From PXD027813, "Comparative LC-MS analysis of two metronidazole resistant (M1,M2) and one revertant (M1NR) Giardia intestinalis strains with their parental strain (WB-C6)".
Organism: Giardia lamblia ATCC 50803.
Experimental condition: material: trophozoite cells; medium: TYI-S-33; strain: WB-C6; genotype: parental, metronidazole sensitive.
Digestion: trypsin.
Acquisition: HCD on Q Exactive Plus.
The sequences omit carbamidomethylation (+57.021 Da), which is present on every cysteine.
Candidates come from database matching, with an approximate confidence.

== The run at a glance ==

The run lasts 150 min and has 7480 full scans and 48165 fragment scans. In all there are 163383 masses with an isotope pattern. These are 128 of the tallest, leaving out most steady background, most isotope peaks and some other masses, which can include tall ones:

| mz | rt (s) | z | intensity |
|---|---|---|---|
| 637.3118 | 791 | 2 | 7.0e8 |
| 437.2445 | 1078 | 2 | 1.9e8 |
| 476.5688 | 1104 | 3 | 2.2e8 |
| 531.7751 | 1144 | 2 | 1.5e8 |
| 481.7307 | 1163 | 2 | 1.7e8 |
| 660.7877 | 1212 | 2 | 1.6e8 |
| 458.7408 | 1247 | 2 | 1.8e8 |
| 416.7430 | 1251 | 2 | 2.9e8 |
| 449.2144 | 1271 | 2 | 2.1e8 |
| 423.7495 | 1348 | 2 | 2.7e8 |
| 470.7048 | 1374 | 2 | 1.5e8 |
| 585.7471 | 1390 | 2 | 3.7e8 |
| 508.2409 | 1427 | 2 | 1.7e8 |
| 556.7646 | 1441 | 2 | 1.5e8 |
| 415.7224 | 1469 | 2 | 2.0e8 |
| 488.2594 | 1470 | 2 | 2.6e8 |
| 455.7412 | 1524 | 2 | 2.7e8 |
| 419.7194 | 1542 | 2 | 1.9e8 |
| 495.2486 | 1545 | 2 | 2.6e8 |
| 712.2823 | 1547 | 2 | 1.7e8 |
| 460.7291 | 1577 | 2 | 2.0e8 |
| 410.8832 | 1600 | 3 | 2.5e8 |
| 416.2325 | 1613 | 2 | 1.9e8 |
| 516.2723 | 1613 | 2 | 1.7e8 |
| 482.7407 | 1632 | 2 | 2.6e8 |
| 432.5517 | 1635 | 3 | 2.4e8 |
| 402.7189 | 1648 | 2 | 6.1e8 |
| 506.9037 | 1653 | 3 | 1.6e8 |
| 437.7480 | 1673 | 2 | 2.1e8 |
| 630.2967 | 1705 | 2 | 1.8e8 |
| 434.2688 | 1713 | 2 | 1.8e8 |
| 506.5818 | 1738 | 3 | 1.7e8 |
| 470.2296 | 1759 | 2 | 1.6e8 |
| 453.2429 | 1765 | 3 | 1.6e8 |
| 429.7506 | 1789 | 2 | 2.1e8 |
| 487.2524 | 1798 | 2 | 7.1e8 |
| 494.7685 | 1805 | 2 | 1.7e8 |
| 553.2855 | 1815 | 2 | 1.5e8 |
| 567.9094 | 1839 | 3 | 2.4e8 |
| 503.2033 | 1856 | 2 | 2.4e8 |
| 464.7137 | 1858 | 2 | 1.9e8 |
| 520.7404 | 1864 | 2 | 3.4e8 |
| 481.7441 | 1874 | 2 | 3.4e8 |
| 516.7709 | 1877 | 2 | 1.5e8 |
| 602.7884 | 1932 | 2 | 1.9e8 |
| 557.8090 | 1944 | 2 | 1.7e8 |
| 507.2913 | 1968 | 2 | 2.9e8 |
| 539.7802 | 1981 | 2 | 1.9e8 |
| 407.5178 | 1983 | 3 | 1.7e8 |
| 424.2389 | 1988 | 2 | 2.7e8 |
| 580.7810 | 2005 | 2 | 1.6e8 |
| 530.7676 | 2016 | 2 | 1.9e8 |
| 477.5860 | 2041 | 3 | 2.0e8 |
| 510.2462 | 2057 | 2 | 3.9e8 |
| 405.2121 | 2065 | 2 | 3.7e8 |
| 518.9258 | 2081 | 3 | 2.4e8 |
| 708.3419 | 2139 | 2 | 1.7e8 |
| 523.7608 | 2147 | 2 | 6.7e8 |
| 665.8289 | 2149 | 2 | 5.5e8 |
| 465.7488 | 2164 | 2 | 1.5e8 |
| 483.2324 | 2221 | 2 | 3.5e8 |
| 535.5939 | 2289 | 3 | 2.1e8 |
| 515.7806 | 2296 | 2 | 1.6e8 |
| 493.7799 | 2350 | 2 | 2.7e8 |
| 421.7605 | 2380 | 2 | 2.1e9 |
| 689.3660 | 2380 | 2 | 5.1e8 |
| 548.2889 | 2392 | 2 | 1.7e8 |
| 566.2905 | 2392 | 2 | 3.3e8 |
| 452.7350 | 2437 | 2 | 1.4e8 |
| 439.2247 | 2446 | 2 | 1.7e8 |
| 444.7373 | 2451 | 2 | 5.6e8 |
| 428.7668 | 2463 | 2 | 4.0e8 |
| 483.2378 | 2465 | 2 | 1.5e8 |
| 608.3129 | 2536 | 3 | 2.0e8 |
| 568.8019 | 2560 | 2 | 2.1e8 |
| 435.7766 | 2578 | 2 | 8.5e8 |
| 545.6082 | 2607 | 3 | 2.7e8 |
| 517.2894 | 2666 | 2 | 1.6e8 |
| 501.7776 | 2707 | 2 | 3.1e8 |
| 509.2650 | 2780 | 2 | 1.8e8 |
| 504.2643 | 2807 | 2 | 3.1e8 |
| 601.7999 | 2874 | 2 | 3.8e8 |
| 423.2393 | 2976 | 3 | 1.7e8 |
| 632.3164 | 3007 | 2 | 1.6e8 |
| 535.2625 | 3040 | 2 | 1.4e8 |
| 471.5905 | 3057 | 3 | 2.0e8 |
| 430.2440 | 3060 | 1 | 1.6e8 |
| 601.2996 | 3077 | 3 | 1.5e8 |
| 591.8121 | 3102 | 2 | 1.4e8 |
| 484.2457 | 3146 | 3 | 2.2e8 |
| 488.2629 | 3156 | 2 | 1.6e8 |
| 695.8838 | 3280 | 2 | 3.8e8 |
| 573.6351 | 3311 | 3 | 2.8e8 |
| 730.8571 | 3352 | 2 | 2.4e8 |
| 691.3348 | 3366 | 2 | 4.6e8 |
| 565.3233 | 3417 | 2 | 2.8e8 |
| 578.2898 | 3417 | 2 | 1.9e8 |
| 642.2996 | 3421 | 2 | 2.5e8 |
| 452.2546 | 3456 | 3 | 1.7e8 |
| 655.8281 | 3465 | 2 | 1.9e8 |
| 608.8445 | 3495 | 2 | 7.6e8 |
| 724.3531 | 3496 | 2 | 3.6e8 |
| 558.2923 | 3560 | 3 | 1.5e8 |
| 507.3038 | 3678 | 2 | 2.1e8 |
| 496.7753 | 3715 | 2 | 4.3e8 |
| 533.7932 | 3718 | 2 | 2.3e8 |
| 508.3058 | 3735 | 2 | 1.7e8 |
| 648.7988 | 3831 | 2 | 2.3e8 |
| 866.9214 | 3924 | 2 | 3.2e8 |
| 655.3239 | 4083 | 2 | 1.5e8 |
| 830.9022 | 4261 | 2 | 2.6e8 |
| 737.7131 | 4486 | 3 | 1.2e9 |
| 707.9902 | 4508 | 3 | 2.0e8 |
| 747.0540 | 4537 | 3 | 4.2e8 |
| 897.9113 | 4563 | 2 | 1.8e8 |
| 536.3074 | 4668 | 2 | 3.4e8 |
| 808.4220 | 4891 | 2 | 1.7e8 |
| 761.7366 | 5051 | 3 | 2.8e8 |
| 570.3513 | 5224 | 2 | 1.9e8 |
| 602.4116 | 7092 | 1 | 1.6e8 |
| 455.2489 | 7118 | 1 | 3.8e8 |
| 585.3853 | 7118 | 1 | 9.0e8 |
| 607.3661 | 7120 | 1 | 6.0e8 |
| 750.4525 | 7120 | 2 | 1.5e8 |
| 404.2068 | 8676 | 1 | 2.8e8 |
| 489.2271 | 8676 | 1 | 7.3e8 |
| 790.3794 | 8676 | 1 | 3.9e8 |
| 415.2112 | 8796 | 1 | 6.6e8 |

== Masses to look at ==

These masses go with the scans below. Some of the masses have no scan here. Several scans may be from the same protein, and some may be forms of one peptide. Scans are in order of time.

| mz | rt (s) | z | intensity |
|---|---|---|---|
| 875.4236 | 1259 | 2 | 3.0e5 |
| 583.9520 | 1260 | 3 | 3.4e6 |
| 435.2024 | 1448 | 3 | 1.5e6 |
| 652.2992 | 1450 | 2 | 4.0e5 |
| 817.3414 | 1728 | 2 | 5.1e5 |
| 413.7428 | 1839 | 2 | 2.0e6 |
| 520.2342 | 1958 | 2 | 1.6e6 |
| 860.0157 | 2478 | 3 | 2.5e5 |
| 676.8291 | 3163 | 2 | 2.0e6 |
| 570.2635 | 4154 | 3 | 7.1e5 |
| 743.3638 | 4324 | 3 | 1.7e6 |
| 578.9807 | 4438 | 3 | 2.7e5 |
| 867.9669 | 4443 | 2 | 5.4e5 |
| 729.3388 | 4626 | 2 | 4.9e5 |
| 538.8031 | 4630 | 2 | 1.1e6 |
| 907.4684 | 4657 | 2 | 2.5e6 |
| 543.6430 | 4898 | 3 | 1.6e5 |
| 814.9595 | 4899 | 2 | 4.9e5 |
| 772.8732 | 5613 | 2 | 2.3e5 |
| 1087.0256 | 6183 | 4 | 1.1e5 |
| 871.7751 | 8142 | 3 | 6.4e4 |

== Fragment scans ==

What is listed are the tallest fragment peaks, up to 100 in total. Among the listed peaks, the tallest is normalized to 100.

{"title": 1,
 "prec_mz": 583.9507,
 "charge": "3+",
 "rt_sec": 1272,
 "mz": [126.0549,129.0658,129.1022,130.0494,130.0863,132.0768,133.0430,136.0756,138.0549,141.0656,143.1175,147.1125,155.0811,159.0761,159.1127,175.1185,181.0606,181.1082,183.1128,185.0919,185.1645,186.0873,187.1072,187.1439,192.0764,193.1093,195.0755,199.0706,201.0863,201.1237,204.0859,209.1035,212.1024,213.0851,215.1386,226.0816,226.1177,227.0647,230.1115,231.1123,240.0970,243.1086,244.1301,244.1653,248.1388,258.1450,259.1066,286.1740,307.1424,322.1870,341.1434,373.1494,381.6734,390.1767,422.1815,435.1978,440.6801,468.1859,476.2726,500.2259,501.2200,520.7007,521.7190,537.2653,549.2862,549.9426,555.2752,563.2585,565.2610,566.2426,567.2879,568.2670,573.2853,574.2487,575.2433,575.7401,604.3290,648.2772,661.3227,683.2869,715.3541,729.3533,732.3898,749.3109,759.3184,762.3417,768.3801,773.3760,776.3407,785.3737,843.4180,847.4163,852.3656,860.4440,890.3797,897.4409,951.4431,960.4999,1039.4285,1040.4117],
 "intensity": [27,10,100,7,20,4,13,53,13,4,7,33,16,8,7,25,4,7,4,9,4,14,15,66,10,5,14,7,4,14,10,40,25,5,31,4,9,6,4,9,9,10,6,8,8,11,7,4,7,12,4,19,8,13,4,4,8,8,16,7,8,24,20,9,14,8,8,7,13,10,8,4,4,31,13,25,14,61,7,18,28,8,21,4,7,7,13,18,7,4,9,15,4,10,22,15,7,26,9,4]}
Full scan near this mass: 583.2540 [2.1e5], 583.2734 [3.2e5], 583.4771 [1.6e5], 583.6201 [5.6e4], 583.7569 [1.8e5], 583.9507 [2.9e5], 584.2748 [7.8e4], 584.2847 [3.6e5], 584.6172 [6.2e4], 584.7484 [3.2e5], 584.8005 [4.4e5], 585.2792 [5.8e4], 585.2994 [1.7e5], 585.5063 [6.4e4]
Proposed sequence: FKDEQNQQQQSLEK (0.90)
Labelled peaks: 129.1022 y1-H2O | 130.0863 y1-NH3 | 147.1125 y1 | 258.1450 y2-H2O | 381.6734 b6++ | 476.2726 y4 | 501.2200 b8-NH3++ | 604.3290 y5 | 715.3541 y6-NH3 | 732.3898 y6 | 762.3417 b6 | 843.4180 y7-NH3 | 860.4440 y7

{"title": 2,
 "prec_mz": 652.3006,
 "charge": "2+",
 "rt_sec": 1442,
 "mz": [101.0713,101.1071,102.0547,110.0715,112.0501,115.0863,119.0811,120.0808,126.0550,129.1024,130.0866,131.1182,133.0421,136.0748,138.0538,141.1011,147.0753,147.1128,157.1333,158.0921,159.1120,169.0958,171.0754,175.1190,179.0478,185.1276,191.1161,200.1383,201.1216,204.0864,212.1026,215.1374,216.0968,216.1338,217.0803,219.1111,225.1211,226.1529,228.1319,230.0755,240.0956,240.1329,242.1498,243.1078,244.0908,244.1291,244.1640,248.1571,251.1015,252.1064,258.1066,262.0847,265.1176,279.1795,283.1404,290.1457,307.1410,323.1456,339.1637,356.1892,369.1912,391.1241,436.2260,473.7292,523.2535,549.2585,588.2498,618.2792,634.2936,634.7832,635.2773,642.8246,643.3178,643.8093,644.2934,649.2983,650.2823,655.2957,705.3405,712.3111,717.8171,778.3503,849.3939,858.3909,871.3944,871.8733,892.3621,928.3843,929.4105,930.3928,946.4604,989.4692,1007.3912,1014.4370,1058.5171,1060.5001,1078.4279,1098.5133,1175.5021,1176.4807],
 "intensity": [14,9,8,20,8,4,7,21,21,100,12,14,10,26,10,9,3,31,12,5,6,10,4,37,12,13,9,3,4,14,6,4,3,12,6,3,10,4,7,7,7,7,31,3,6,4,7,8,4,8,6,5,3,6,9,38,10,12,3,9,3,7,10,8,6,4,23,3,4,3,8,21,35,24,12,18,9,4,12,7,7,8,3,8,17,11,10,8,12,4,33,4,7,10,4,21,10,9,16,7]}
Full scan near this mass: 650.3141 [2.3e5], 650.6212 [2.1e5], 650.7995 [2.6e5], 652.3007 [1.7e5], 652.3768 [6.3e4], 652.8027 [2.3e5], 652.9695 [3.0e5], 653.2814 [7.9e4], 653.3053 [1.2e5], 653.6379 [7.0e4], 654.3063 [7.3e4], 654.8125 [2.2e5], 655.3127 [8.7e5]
Proposed sequence: KPADNEPFDDR (0.99)
Labelled peaks: 101.1071 a1 | 102.0547 imm E | 120.0808 imm F | 158.0921 y1-NH3 | 175.1190 y1 | 226.1529 b2 | 279.1795 b3-H2O | 290.1457 y2 | 588.2498 y10++ | 649.2983 y5 | 655.2957 b6 | 778.3503 y6 | 892.3621 y7 | 1007.3912 y8 | 1014.4370 b9 | 1078.4279 y9 | 1175.5021 y10

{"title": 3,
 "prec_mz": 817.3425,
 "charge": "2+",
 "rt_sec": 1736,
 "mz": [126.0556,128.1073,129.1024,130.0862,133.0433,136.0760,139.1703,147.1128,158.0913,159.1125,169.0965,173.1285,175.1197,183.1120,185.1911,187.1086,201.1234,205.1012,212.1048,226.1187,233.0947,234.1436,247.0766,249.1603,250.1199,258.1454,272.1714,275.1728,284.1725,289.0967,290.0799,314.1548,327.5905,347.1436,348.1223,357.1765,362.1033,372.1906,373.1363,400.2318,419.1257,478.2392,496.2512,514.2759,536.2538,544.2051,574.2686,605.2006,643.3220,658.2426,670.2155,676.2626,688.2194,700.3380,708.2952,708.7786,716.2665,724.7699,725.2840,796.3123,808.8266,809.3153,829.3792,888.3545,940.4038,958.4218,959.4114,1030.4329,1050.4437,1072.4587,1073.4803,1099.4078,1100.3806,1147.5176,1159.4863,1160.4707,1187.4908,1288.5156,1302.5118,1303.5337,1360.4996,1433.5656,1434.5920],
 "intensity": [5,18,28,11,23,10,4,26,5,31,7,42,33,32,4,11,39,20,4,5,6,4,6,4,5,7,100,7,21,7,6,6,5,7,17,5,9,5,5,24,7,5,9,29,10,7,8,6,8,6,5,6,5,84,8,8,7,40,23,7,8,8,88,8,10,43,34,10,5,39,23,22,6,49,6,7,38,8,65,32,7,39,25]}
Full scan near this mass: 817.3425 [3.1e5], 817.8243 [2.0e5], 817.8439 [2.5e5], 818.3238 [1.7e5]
Proposed sequence: VTMDDNEEGENQPR (0.99)
Labelled peaks: 158.0913 y1-NH3 | 173.1285 a2 | 175.1197 y1 | 183.1120 b2-H2O | 201.1234 b2 | 205.1012 TM-CO internal | 226.1187 QP internal | 233.0947 TM internal | 247.0766 MD internal | 272.1714 y2 | 314.1548 b3-H2O | 348.1223 TMD internal | 362.1033 MDD internal | 373.1363 NEE internal | 400.2318 y3 | 514.2759 y4 | 544.2051 b5-H2O | 643.3220 y5 | 658.2426 b6-H2O | 676.2626 b6 | 700.3380 y6 | 708.7786 y12-NH3++ | 808.8266 prec-NH3++ | 829.3792 y7 | 940.4038 y8-H2O | 958.4218 y8 | 1072.4587 y9 | 1187.4908 y10 | 1302.5118 y11 | 1433.5656 y12

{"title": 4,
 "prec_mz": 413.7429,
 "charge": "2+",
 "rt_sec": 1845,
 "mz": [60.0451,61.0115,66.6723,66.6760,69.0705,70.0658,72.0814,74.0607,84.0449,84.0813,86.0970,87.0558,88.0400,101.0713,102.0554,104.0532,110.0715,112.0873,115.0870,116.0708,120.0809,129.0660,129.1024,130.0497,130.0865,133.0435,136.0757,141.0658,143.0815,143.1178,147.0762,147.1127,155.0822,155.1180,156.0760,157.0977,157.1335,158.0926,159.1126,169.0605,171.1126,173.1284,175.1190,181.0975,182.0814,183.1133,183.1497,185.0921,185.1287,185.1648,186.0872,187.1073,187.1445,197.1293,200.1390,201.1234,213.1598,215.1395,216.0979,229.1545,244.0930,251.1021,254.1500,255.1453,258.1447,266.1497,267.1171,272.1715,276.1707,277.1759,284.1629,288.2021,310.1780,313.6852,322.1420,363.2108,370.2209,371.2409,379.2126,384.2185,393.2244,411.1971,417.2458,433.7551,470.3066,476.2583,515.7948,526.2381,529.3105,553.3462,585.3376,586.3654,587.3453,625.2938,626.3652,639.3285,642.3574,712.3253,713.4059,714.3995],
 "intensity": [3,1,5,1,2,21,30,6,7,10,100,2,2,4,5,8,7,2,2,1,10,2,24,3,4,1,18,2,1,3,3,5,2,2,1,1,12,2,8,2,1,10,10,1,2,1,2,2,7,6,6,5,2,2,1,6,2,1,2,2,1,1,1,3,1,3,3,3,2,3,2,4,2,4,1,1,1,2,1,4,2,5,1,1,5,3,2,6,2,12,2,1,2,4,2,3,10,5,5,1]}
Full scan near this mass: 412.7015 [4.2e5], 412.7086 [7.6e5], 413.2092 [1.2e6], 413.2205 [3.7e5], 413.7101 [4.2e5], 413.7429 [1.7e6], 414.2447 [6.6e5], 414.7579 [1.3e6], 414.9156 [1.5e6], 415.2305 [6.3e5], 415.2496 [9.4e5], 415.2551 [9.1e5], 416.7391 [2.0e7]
Proposed sequence: no confident match

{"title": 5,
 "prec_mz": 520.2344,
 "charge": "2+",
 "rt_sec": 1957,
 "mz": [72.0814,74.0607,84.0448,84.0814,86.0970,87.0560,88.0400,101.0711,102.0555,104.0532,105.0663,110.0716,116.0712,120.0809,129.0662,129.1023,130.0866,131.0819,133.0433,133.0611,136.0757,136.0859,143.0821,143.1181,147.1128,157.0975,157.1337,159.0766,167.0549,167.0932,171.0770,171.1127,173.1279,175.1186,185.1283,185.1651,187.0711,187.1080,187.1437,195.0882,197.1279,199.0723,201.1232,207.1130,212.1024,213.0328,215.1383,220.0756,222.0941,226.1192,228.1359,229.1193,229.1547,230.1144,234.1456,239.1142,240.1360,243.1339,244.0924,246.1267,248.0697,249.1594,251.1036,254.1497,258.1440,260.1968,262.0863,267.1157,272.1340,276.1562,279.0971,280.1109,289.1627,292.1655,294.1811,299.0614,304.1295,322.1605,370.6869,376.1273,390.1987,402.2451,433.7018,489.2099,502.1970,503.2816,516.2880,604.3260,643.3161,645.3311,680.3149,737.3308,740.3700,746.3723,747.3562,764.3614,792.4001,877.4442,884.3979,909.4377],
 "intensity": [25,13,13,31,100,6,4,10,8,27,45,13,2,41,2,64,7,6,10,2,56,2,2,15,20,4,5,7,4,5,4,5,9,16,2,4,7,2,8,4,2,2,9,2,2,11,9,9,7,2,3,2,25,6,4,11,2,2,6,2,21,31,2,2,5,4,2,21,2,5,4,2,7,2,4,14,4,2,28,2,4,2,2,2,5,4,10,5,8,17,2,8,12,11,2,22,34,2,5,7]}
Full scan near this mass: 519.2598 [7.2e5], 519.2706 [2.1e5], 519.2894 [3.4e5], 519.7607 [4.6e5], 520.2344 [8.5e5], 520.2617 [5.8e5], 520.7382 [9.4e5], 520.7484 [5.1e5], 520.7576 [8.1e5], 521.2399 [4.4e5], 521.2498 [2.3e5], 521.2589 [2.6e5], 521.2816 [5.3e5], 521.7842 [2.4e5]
Proposed sequence: SCFENINR (0.99)
Labelled peaks: 84.0448 imm E-H2O | 86.0970 imm L/I | 87.0560 imm N | 102.0555 imm E | 120.0809 imm F | 133.0433 imm C(cam) | 175.1186 y1 | 220.0756 a2 | 248.0697 b2 | 272.1340 y2-NH3 | 289.1627 y2 | 402.2451 y3 | 516.2880 y4 | 645.3311 y5 | 792.4001 y6

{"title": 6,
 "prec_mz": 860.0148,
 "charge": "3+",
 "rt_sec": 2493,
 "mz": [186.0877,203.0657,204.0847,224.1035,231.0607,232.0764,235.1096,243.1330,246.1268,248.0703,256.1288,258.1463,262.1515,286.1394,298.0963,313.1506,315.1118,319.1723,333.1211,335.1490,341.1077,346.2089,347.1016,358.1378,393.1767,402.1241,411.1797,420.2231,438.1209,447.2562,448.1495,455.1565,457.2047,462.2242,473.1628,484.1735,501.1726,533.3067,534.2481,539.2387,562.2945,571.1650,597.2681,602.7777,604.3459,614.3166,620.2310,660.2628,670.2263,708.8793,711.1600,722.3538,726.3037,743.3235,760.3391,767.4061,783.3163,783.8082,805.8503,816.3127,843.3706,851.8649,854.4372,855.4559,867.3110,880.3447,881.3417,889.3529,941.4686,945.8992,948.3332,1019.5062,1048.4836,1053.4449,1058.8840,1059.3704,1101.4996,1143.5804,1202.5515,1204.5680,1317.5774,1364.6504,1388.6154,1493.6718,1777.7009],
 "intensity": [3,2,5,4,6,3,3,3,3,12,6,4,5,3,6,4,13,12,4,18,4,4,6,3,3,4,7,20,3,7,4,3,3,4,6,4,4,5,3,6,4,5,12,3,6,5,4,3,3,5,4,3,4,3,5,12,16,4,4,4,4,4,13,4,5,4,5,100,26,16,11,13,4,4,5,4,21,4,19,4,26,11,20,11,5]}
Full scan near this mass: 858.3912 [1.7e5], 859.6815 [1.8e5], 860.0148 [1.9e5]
Proposed sequence: DDGNADVIPDDDGDDNEKDDTAQK selected as M+1 (0.90)
Labelled peaks: 203.0657 a2 | 231.0607 b2 | 258.1463 y2-NH3 | 286.1394 ADV internal | 346.2089 y3 | 358.1378 DGNA internal | 402.1241 b4 | 447.2562 y4 | 455.1565 b5-H2O | 473.1628 b5 | 571.1650 b6-NH3 | 670.2263 b7-NH3 | 783.3163 y14++ | 880.3447 y16-H2O++ | 889.3529 y16++ | 945.8992 y17++ | 1048.4836 y9 | 1777.7009 y16

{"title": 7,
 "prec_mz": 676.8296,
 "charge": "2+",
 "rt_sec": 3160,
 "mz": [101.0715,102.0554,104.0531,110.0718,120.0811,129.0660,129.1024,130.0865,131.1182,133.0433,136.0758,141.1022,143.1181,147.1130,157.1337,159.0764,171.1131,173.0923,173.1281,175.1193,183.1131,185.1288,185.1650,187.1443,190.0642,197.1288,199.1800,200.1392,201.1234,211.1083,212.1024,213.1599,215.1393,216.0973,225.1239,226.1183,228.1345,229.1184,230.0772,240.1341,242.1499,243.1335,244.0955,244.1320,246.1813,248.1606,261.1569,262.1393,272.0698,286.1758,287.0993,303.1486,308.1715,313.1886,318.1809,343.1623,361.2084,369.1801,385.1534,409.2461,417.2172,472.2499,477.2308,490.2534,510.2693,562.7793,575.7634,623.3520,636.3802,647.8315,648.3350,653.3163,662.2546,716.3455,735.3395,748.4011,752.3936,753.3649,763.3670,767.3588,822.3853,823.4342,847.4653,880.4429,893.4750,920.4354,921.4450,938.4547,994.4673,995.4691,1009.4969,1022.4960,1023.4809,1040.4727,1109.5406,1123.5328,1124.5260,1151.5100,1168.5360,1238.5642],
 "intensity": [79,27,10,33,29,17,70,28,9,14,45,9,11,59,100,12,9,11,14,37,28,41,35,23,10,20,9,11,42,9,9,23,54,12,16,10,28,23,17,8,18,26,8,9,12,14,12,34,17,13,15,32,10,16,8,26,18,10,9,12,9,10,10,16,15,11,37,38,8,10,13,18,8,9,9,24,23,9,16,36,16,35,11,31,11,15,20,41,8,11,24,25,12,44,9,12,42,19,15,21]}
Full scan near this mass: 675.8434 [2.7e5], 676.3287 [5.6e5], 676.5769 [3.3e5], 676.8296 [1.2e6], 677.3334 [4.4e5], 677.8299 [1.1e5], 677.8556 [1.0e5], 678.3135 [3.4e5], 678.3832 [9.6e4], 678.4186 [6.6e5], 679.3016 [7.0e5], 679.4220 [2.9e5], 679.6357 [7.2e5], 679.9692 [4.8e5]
Proposed sequence: ALQCLNYEVDK (0.99)
Labelled peaks: 101.0715 imm Q | 102.0554 imm E | 129.1024 y1-H2O | 130.0865 y1-NH3 | 133.0433 imm C(cam) | 136.0758 imm Y | 147.1130 y1 | 157.1337 a2 | 185.1288 b2 | 244.1320 y2-H2O | 262.1393 y2 | 313.1886 b3 | 361.2084 y3 | 490.2534 y4 | 575.7634 y9-H2O++ | 653.3163 y5 | 767.3588 y6 | 880.4429 y7 | 1040.4727 y8 | 1151.5100 y9-NH3 | 1168.5360 y9

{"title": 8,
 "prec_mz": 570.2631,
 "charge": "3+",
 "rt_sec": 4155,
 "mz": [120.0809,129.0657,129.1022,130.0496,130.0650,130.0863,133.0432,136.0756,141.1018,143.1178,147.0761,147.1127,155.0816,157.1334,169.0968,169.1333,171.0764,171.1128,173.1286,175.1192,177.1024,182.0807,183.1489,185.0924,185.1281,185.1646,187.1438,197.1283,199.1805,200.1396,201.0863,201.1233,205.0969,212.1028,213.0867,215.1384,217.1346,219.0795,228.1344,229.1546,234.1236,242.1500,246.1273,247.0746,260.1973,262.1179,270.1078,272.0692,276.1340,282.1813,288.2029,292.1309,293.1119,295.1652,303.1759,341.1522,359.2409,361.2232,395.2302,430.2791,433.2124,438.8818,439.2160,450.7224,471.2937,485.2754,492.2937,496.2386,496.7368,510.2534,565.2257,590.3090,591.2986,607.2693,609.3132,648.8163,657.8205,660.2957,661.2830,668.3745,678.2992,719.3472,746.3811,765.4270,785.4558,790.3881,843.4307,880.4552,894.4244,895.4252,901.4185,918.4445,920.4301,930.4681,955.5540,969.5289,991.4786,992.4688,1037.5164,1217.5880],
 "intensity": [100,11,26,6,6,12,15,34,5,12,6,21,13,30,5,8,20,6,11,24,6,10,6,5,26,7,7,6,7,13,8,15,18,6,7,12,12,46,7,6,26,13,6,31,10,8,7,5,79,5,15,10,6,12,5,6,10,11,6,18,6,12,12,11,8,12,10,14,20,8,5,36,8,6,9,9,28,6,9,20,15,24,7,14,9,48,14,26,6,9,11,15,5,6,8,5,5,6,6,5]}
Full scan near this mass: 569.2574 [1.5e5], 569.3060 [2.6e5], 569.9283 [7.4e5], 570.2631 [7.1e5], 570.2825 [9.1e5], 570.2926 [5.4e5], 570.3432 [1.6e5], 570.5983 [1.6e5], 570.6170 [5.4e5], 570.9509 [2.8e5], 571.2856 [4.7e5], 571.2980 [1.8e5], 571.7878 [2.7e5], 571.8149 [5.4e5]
Proposed sequence: DMFPGTESPHVDFTK selected as M+1 (0.99)
Labelled peaks: 120.0809 imm F | 129.1022 y1-H2O | 130.0863 y1-NH3 | 147.1127 y1 | 219.0795 a2 | 247.0746 b2 | 395.2302 y3 | 438.8818 y12+++ | 439.2160 y12+++ M+1 | 510.2534 y4 | 609.3132 y5 | 648.8163 y12-H2O++ | 657.8205 y12++ | 746.3811 y6 | 843.4307 y7 | 930.4681 y8 | 1217.5880 y11

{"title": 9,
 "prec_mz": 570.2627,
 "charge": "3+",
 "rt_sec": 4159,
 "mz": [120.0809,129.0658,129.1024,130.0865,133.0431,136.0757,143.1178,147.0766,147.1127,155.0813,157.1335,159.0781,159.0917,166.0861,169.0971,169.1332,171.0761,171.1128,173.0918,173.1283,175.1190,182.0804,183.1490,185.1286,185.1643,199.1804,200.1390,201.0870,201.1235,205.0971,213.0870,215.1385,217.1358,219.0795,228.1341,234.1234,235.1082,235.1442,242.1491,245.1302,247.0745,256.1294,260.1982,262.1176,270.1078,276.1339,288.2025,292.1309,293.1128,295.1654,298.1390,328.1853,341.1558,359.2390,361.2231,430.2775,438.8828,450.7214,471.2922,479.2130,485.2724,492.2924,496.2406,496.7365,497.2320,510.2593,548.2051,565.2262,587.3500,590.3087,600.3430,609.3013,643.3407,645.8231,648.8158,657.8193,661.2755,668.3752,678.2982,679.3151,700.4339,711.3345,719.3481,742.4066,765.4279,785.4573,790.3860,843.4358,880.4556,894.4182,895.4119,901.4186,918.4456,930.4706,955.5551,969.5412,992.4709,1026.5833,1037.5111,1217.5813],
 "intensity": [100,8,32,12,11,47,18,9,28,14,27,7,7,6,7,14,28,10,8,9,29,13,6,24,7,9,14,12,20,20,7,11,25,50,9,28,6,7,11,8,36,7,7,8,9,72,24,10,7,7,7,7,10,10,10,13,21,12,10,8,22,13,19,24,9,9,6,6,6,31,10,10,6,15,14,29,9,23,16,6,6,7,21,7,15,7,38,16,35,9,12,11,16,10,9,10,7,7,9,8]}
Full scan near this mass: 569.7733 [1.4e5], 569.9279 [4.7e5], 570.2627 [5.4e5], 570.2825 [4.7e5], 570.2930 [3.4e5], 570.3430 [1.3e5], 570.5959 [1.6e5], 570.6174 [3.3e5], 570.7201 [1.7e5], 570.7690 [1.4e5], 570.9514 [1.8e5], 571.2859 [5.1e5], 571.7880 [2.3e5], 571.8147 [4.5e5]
Proposed sequence: DMFPGTESPHVDFTK selected as M+1 (0.90)
Labelled peaks: 120.0809 imm F | 129.1024 y1-H2O | 130.0865 y1-NH3 | 147.1127 y1 | 219.0795 a2 | 247.0745 b2 | 256.1294 PGT internal | 438.8828 y12+++ | 510.2593 y4 | 648.8158 y12-H2O++ | 657.8193 y12++ | 843.4358 y7 | 930.4706 y8 | 1217.5813 y11

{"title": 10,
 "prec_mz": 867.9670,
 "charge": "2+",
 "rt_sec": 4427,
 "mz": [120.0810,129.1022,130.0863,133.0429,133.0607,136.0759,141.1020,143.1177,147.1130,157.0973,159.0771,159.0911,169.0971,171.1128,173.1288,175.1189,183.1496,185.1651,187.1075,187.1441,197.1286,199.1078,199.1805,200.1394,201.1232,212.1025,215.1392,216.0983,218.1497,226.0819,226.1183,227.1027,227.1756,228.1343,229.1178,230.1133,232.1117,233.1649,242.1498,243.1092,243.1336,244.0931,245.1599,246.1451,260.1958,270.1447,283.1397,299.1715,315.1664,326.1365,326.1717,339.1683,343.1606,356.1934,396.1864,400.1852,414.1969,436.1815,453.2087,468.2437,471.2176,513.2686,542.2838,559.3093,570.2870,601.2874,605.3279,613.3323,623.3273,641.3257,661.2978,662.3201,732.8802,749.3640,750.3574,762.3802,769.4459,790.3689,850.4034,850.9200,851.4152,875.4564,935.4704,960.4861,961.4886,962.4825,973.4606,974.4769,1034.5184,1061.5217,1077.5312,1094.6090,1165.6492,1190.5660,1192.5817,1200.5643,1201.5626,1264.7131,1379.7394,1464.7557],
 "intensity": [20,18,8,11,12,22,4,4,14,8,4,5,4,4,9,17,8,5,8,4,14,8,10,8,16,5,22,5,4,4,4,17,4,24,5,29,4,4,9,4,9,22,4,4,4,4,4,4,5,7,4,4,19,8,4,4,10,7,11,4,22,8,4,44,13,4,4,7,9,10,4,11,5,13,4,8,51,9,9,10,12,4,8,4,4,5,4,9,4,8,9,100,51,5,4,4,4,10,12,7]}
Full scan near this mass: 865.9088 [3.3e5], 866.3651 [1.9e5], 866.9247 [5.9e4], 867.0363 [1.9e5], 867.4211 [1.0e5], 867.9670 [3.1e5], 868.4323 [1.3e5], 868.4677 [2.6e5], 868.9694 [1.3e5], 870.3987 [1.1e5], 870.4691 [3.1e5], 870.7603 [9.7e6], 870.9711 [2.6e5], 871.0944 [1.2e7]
Proposed sequence: AGVQDVAPEVPLPDTVK (0.99)
Labelled peaks: 129.1022 y1-H2O | 130.0863 y1-NH3 | 147.1130 y1 | 200.1394 a3 | 228.1343 b3 | 326.1717 PEV internal | 339.1683 b4-NH3 | 343.1606 VQD internal | 356.1934 b4 | 400.1852 GVQD internal | 414.1969 QDVA internal | 453.2087 b5-H2O | 471.2176 b5 | 542.2838 y5-NH3 | 559.3093 y5 | 570.2870 b6 | 613.3323 a7 | 641.3257 b7 | 769.4459 y7 | 1094.6090 y10 | 1165.6492 y11 | 1264.7131 y12 | 1379.7394 y13

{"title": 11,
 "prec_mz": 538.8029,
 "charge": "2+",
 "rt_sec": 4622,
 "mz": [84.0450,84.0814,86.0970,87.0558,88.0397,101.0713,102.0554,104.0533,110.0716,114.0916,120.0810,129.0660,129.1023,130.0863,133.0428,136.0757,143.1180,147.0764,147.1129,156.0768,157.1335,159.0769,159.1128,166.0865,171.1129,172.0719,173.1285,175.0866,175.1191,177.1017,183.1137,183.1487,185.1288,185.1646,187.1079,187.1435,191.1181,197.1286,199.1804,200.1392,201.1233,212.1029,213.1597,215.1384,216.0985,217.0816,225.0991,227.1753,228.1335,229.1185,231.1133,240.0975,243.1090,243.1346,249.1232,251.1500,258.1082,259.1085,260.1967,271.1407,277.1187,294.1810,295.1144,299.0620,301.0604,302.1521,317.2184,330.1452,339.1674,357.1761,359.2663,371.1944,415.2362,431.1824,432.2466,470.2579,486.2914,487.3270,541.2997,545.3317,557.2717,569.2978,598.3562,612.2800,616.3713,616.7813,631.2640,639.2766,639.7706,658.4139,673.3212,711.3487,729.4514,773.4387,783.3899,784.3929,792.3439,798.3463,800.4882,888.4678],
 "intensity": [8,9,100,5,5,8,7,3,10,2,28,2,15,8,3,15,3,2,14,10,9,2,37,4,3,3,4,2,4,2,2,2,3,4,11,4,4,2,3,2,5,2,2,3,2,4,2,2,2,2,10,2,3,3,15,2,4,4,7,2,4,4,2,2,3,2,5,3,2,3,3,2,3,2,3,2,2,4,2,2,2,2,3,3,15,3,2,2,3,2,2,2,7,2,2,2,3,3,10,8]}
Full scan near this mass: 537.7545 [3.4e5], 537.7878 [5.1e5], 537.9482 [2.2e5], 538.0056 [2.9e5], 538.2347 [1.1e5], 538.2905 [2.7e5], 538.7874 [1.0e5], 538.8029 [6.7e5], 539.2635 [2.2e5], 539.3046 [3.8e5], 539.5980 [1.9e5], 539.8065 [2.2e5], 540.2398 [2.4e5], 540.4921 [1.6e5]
Proposed sequence: EFAIEQVLK (0.99)
Labelled peaks: 84.0450 imm E-H2O | 84.0814 imm K-NH3 | 86.0970 imm L/I | 101.0713 imm Q | 102.0554 a1 | 120.0810 imm F | 129.1023 y1-H2O | 130.0863 y1-NH3 | 147.1129 y1 | 157.1335 AI-CO internal | 185.1288 AI internal | 185.1646 VL-CO internal | 200.1392 QV-CO internal | 213.1597 VL internal | 215.1384 IE-CO internal | 228.1335 QV internal | 240.0975 EQ-H2O internal | 243.1346 IE internal | 249.1232 a2 | 258.1082 EQ internal | 259.1085 b2-H2O | 260.1967 y2 | 277.1187 b2 | 330.1452 b3-H2O | 339.1674 EQV-H2O internal | 357.1761 EQV internal | 359.2663 y3 | 371.1944 IEQ internal | 470.2579 IEQV internal | 487.3270 y4 | 598.3562 y5-H2O | 616.3713 y5 | 729.4514 y6 | 800.4882 y7

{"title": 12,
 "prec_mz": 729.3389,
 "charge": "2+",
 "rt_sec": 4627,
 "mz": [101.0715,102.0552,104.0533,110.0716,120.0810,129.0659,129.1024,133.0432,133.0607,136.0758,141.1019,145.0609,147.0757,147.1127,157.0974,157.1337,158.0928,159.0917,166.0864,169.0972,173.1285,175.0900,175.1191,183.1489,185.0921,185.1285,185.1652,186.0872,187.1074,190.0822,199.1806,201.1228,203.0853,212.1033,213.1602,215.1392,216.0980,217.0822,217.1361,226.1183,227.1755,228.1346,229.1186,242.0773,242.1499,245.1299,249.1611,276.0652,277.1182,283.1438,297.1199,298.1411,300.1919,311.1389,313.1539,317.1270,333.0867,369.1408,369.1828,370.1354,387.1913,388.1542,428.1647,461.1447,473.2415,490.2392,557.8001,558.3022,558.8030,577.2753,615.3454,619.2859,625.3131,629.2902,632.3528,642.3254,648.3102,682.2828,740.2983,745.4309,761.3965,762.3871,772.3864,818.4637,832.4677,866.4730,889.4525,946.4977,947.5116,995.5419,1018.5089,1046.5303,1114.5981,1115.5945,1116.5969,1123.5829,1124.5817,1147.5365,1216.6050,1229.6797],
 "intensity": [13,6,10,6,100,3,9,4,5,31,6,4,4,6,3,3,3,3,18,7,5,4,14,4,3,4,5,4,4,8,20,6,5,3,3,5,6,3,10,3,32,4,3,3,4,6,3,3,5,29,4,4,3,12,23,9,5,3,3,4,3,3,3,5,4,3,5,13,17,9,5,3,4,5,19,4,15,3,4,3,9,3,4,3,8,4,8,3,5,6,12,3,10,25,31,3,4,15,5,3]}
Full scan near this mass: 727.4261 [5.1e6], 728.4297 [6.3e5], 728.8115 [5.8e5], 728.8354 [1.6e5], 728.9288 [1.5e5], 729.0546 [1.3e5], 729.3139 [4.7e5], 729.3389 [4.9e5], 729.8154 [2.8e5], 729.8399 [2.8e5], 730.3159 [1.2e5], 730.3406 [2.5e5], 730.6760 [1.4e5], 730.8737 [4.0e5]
Proposed sequence: YFEEQIASWER (0.99)
Labelled peaks: 101.0715 imm Q | 102.0552 imm E | 120.0810 imm F | 136.0758 imm Y | 158.0928 y1-NH3 | 159.0917 imm W | 175.1191 y1 | 283.1438 a2 | 311.1389 b2 | 490.2392 y3 | 577.2753 y4 | 648.3102 y5 | 761.3965 y6 | 889.4525 y7 | 1147.5365 y9

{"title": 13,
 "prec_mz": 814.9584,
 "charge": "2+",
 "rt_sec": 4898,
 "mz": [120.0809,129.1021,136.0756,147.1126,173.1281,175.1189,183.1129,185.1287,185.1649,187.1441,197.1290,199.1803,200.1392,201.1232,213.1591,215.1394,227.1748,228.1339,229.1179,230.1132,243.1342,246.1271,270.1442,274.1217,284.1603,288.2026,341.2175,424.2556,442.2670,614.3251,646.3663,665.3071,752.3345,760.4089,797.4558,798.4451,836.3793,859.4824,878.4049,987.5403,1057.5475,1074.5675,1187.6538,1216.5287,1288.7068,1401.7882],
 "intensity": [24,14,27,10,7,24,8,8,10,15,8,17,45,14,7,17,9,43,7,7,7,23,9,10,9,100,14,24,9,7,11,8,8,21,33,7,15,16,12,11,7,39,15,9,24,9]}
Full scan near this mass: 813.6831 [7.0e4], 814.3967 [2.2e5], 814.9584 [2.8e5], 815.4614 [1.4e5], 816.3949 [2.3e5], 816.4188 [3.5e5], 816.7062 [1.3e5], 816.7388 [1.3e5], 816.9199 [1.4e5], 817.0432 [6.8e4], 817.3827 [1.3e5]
Proposed sequence: NILTISQVNGPAFVR (0.99)
Labelled peaks: 120.0809 imm F | 173.1281 IS-CO internal | 175.1189 y1 | 183.1129 IS-H2O internal | 187.1441 LT-CO internal | 197.1290 LT-H2O internal | 199.1803 IL-CO internal | 200.1392 a2 | 201.1232 IS internal | 215.1394 LT internal | 227.1748 IL internal | 228.1339 b2 | 341.2175 b3 | 424.2556 b4-H2O | 442.2670 b4 | 646.3663 y6 | 760.4089 y7 | 859.4824 y8 | 987.5403 y9 | 1057.5475 y10-NH3 | 1074.5675 y10 | 1187.6538 y11 | 1288.7068 y12 | 1401.7882 y13

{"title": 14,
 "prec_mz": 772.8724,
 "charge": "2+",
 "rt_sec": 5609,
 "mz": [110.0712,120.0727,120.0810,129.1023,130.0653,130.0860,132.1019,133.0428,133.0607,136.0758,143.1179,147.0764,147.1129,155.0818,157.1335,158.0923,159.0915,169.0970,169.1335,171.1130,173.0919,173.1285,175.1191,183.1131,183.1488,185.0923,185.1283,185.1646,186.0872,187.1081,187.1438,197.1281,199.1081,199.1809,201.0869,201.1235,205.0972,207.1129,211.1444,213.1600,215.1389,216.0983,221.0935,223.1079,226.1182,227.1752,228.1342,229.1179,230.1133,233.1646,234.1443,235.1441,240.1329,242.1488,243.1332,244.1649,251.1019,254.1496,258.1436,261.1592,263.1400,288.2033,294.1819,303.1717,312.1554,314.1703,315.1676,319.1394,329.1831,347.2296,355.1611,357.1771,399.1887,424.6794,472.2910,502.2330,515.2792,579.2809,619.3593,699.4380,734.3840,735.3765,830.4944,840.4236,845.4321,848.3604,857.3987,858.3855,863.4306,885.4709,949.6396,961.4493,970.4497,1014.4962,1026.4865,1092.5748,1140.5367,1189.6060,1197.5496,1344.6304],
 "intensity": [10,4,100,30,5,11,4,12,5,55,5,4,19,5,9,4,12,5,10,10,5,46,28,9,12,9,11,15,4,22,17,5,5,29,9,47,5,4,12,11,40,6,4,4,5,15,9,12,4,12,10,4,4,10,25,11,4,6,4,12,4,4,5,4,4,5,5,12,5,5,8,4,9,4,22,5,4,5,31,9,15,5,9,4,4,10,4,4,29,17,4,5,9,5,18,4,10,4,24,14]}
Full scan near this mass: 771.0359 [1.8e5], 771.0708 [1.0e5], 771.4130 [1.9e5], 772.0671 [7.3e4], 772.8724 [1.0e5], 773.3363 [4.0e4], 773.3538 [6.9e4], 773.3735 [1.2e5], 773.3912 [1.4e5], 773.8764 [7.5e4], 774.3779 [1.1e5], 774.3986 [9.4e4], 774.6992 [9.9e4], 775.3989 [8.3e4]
Proposed sequence: SLFGNYEDFPSLR (0.99)
Labelled peaks: 120.0810 imm F | 136.0758 imm Y | 158.0923 y1-NH3 | 173.1285 a2 | 175.1191 y1 | 183.1131 b2-H2O | 201.1235 b2 | 288.2033 y2 | 319.1394 FGN internal | 472.2910 y4 | 502.2330 b5-NH3 | 619.3593 y5 | 734.3840 y6 | 845.4321 y7-H2O | 863.4306 y7 | 1026.4865 y8 | 1140.5367 y9 | 1197.5496 y10 | 1344.6304 y11

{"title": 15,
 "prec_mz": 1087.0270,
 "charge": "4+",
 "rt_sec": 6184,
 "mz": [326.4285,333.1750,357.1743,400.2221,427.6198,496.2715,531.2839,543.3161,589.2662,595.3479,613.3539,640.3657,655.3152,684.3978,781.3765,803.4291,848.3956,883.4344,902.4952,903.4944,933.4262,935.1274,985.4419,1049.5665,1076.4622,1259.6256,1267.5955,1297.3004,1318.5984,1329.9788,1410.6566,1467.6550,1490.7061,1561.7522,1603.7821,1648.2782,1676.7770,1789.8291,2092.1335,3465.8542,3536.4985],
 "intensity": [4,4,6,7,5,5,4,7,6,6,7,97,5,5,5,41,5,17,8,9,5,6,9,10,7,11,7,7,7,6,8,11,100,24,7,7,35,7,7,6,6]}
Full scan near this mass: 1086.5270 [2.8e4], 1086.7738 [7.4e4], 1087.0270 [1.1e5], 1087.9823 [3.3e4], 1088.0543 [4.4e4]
Proposed sequence: INEGGYLADFPLPEKDPQTGHPTTIYDYCFVYPPIDAK selected as M+3 (0.60)
Labelled peaks: 333.1750 y3 | 357.1743 b3 | 543.3161 y5 | 640.3657 y6 | 803.4291 y7 | 902.4952 y8 | 903.4944 y8 M+1 | 933.4262 b9 | 1049.5665 y9 | 1789.8291 y31-NH3++

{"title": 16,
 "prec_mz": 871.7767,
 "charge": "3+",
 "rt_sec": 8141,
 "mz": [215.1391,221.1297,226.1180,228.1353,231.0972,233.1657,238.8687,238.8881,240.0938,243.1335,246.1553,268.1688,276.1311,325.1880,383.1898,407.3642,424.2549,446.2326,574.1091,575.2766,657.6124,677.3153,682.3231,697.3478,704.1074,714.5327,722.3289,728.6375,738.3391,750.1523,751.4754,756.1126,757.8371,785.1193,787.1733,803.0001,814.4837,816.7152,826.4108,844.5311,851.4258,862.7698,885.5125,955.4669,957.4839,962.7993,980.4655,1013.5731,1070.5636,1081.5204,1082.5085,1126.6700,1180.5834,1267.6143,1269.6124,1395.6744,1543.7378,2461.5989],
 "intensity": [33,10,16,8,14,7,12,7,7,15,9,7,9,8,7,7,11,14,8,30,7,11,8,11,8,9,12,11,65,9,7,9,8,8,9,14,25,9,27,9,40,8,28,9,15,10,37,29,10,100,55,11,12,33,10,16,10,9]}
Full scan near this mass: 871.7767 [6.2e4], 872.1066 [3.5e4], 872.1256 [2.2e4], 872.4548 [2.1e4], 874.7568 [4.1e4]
Proposed sequence: ELASVNTLELFQSVTELYEEAAR selected as M+1 (0.99)
Labelled peaks: 215.1391 a2 | 231.0972 TE internal | 243.1335 b2 | 246.1553 y2 | 276.1311 FQ internal | 383.1898 b4-H2O | 446.2326 y4 | 575.2766 y5 | 697.3478 b7-H2O | 738.3391 y6 | 851.4258 y7 | 957.4839 b9 | 980.4655 y8 | 1070.5636 b10 | 1081.5204 y9 | 1180.5834 y10 | 1267.6143 y11 | 1395.6744 y12

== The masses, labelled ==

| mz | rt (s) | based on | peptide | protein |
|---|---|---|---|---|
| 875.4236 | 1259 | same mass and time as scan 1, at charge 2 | FKDEQNQQQQSLEK | IAD-4 Dynein heavy chain (A8BEM5) |
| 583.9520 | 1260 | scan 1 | FKDEQNQQQQSLEK | IAD-4 Dynein heavy chain (A8BEM5) |
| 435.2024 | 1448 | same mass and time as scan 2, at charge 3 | KPADNEPFDDR | IAD-4 Dynein heavy chain (A8BEM5) |
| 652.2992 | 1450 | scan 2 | KPADNEPFDDR | IAD-4 Dynein heavy chain (A8BEM5) |
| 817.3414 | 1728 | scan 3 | VTMDDNEEGENQPR | IAD-4 Dynein heavy chain (A8BEM5) |
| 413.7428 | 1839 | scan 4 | unlabelled | - |
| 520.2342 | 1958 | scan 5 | SCFENINR | IAD-4 Dynein heavy chain (A8BEM5) |
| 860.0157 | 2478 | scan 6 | DDGNADVIPDDDGDDNEKDDTAQK selected as M+1 | IAD-4 Dynein heavy chain (A8BEM5) |
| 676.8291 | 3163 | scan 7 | ALQCLNYEVDK | IAD-4 Dynein heavy chain (A8BEM5) |
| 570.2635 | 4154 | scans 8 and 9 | DMFPGTESPHVDFTK selected as M+1 | IAD-4 Dynein heavy chain (A8BEM5) |
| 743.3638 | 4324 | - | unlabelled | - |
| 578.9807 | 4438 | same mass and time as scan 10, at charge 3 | AGVQDVAPEVPLPDTVK | IAD-4 Dynein heavy chain (A8BEM5) |
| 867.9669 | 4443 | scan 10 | AGVQDVAPEVPLPDTVK | IAD-4 Dynein heavy chain (A8BEM5) |
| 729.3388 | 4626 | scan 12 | YFEEQIASWER | IAD-4 Dynein heavy chain (A8BEM5) |
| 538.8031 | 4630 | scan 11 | EFAIEQVLK | IAD-4 Dynein heavy chain (A8BEM5) |
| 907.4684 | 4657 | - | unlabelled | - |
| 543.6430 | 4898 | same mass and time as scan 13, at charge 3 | NILTISQVNGPAFVR | IAD-4 Dynein heavy chain (A8BEM5) |
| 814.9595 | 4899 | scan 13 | NILTISQVNGPAFVR | IAD-4 Dynein heavy chain (A8BEM5) |
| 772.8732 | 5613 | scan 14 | SLFGNYEDFPSLR | IAD-4 Dynein heavy chain (A8BEM5) |
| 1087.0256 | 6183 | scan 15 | INEGGYLADFPLPEKDPQTGHPTTIYDYCFVYPPIDAK selected as M+3 (uncertain) | IAD-4 Dynein heavy chain (A8BEM5), if the peptide is right |
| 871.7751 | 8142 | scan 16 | ELASVNTLELFQSVTELYEEAAR selected as M+1 | IAD-4 Dynein heavy chain (A8BEM5) |

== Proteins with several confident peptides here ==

- Scans 1, 2, 3, 5, 6, 7, 8, 9, 10, 11, 12, 13, 14 and 16: 13 peptides of IAD-4 Dynein heavy chain (GL50803_0040496, A8BEM5). These scans cover residues 189-211, 290-300, 526-536, 551-563, 814-837, 875-891, 1204-1217, 1480-1488, 1540-1550, 1681-1688, 2195-2209, 2377-2391 and 2662-2675 of its 4877 residues. Scan 15 may belong here too.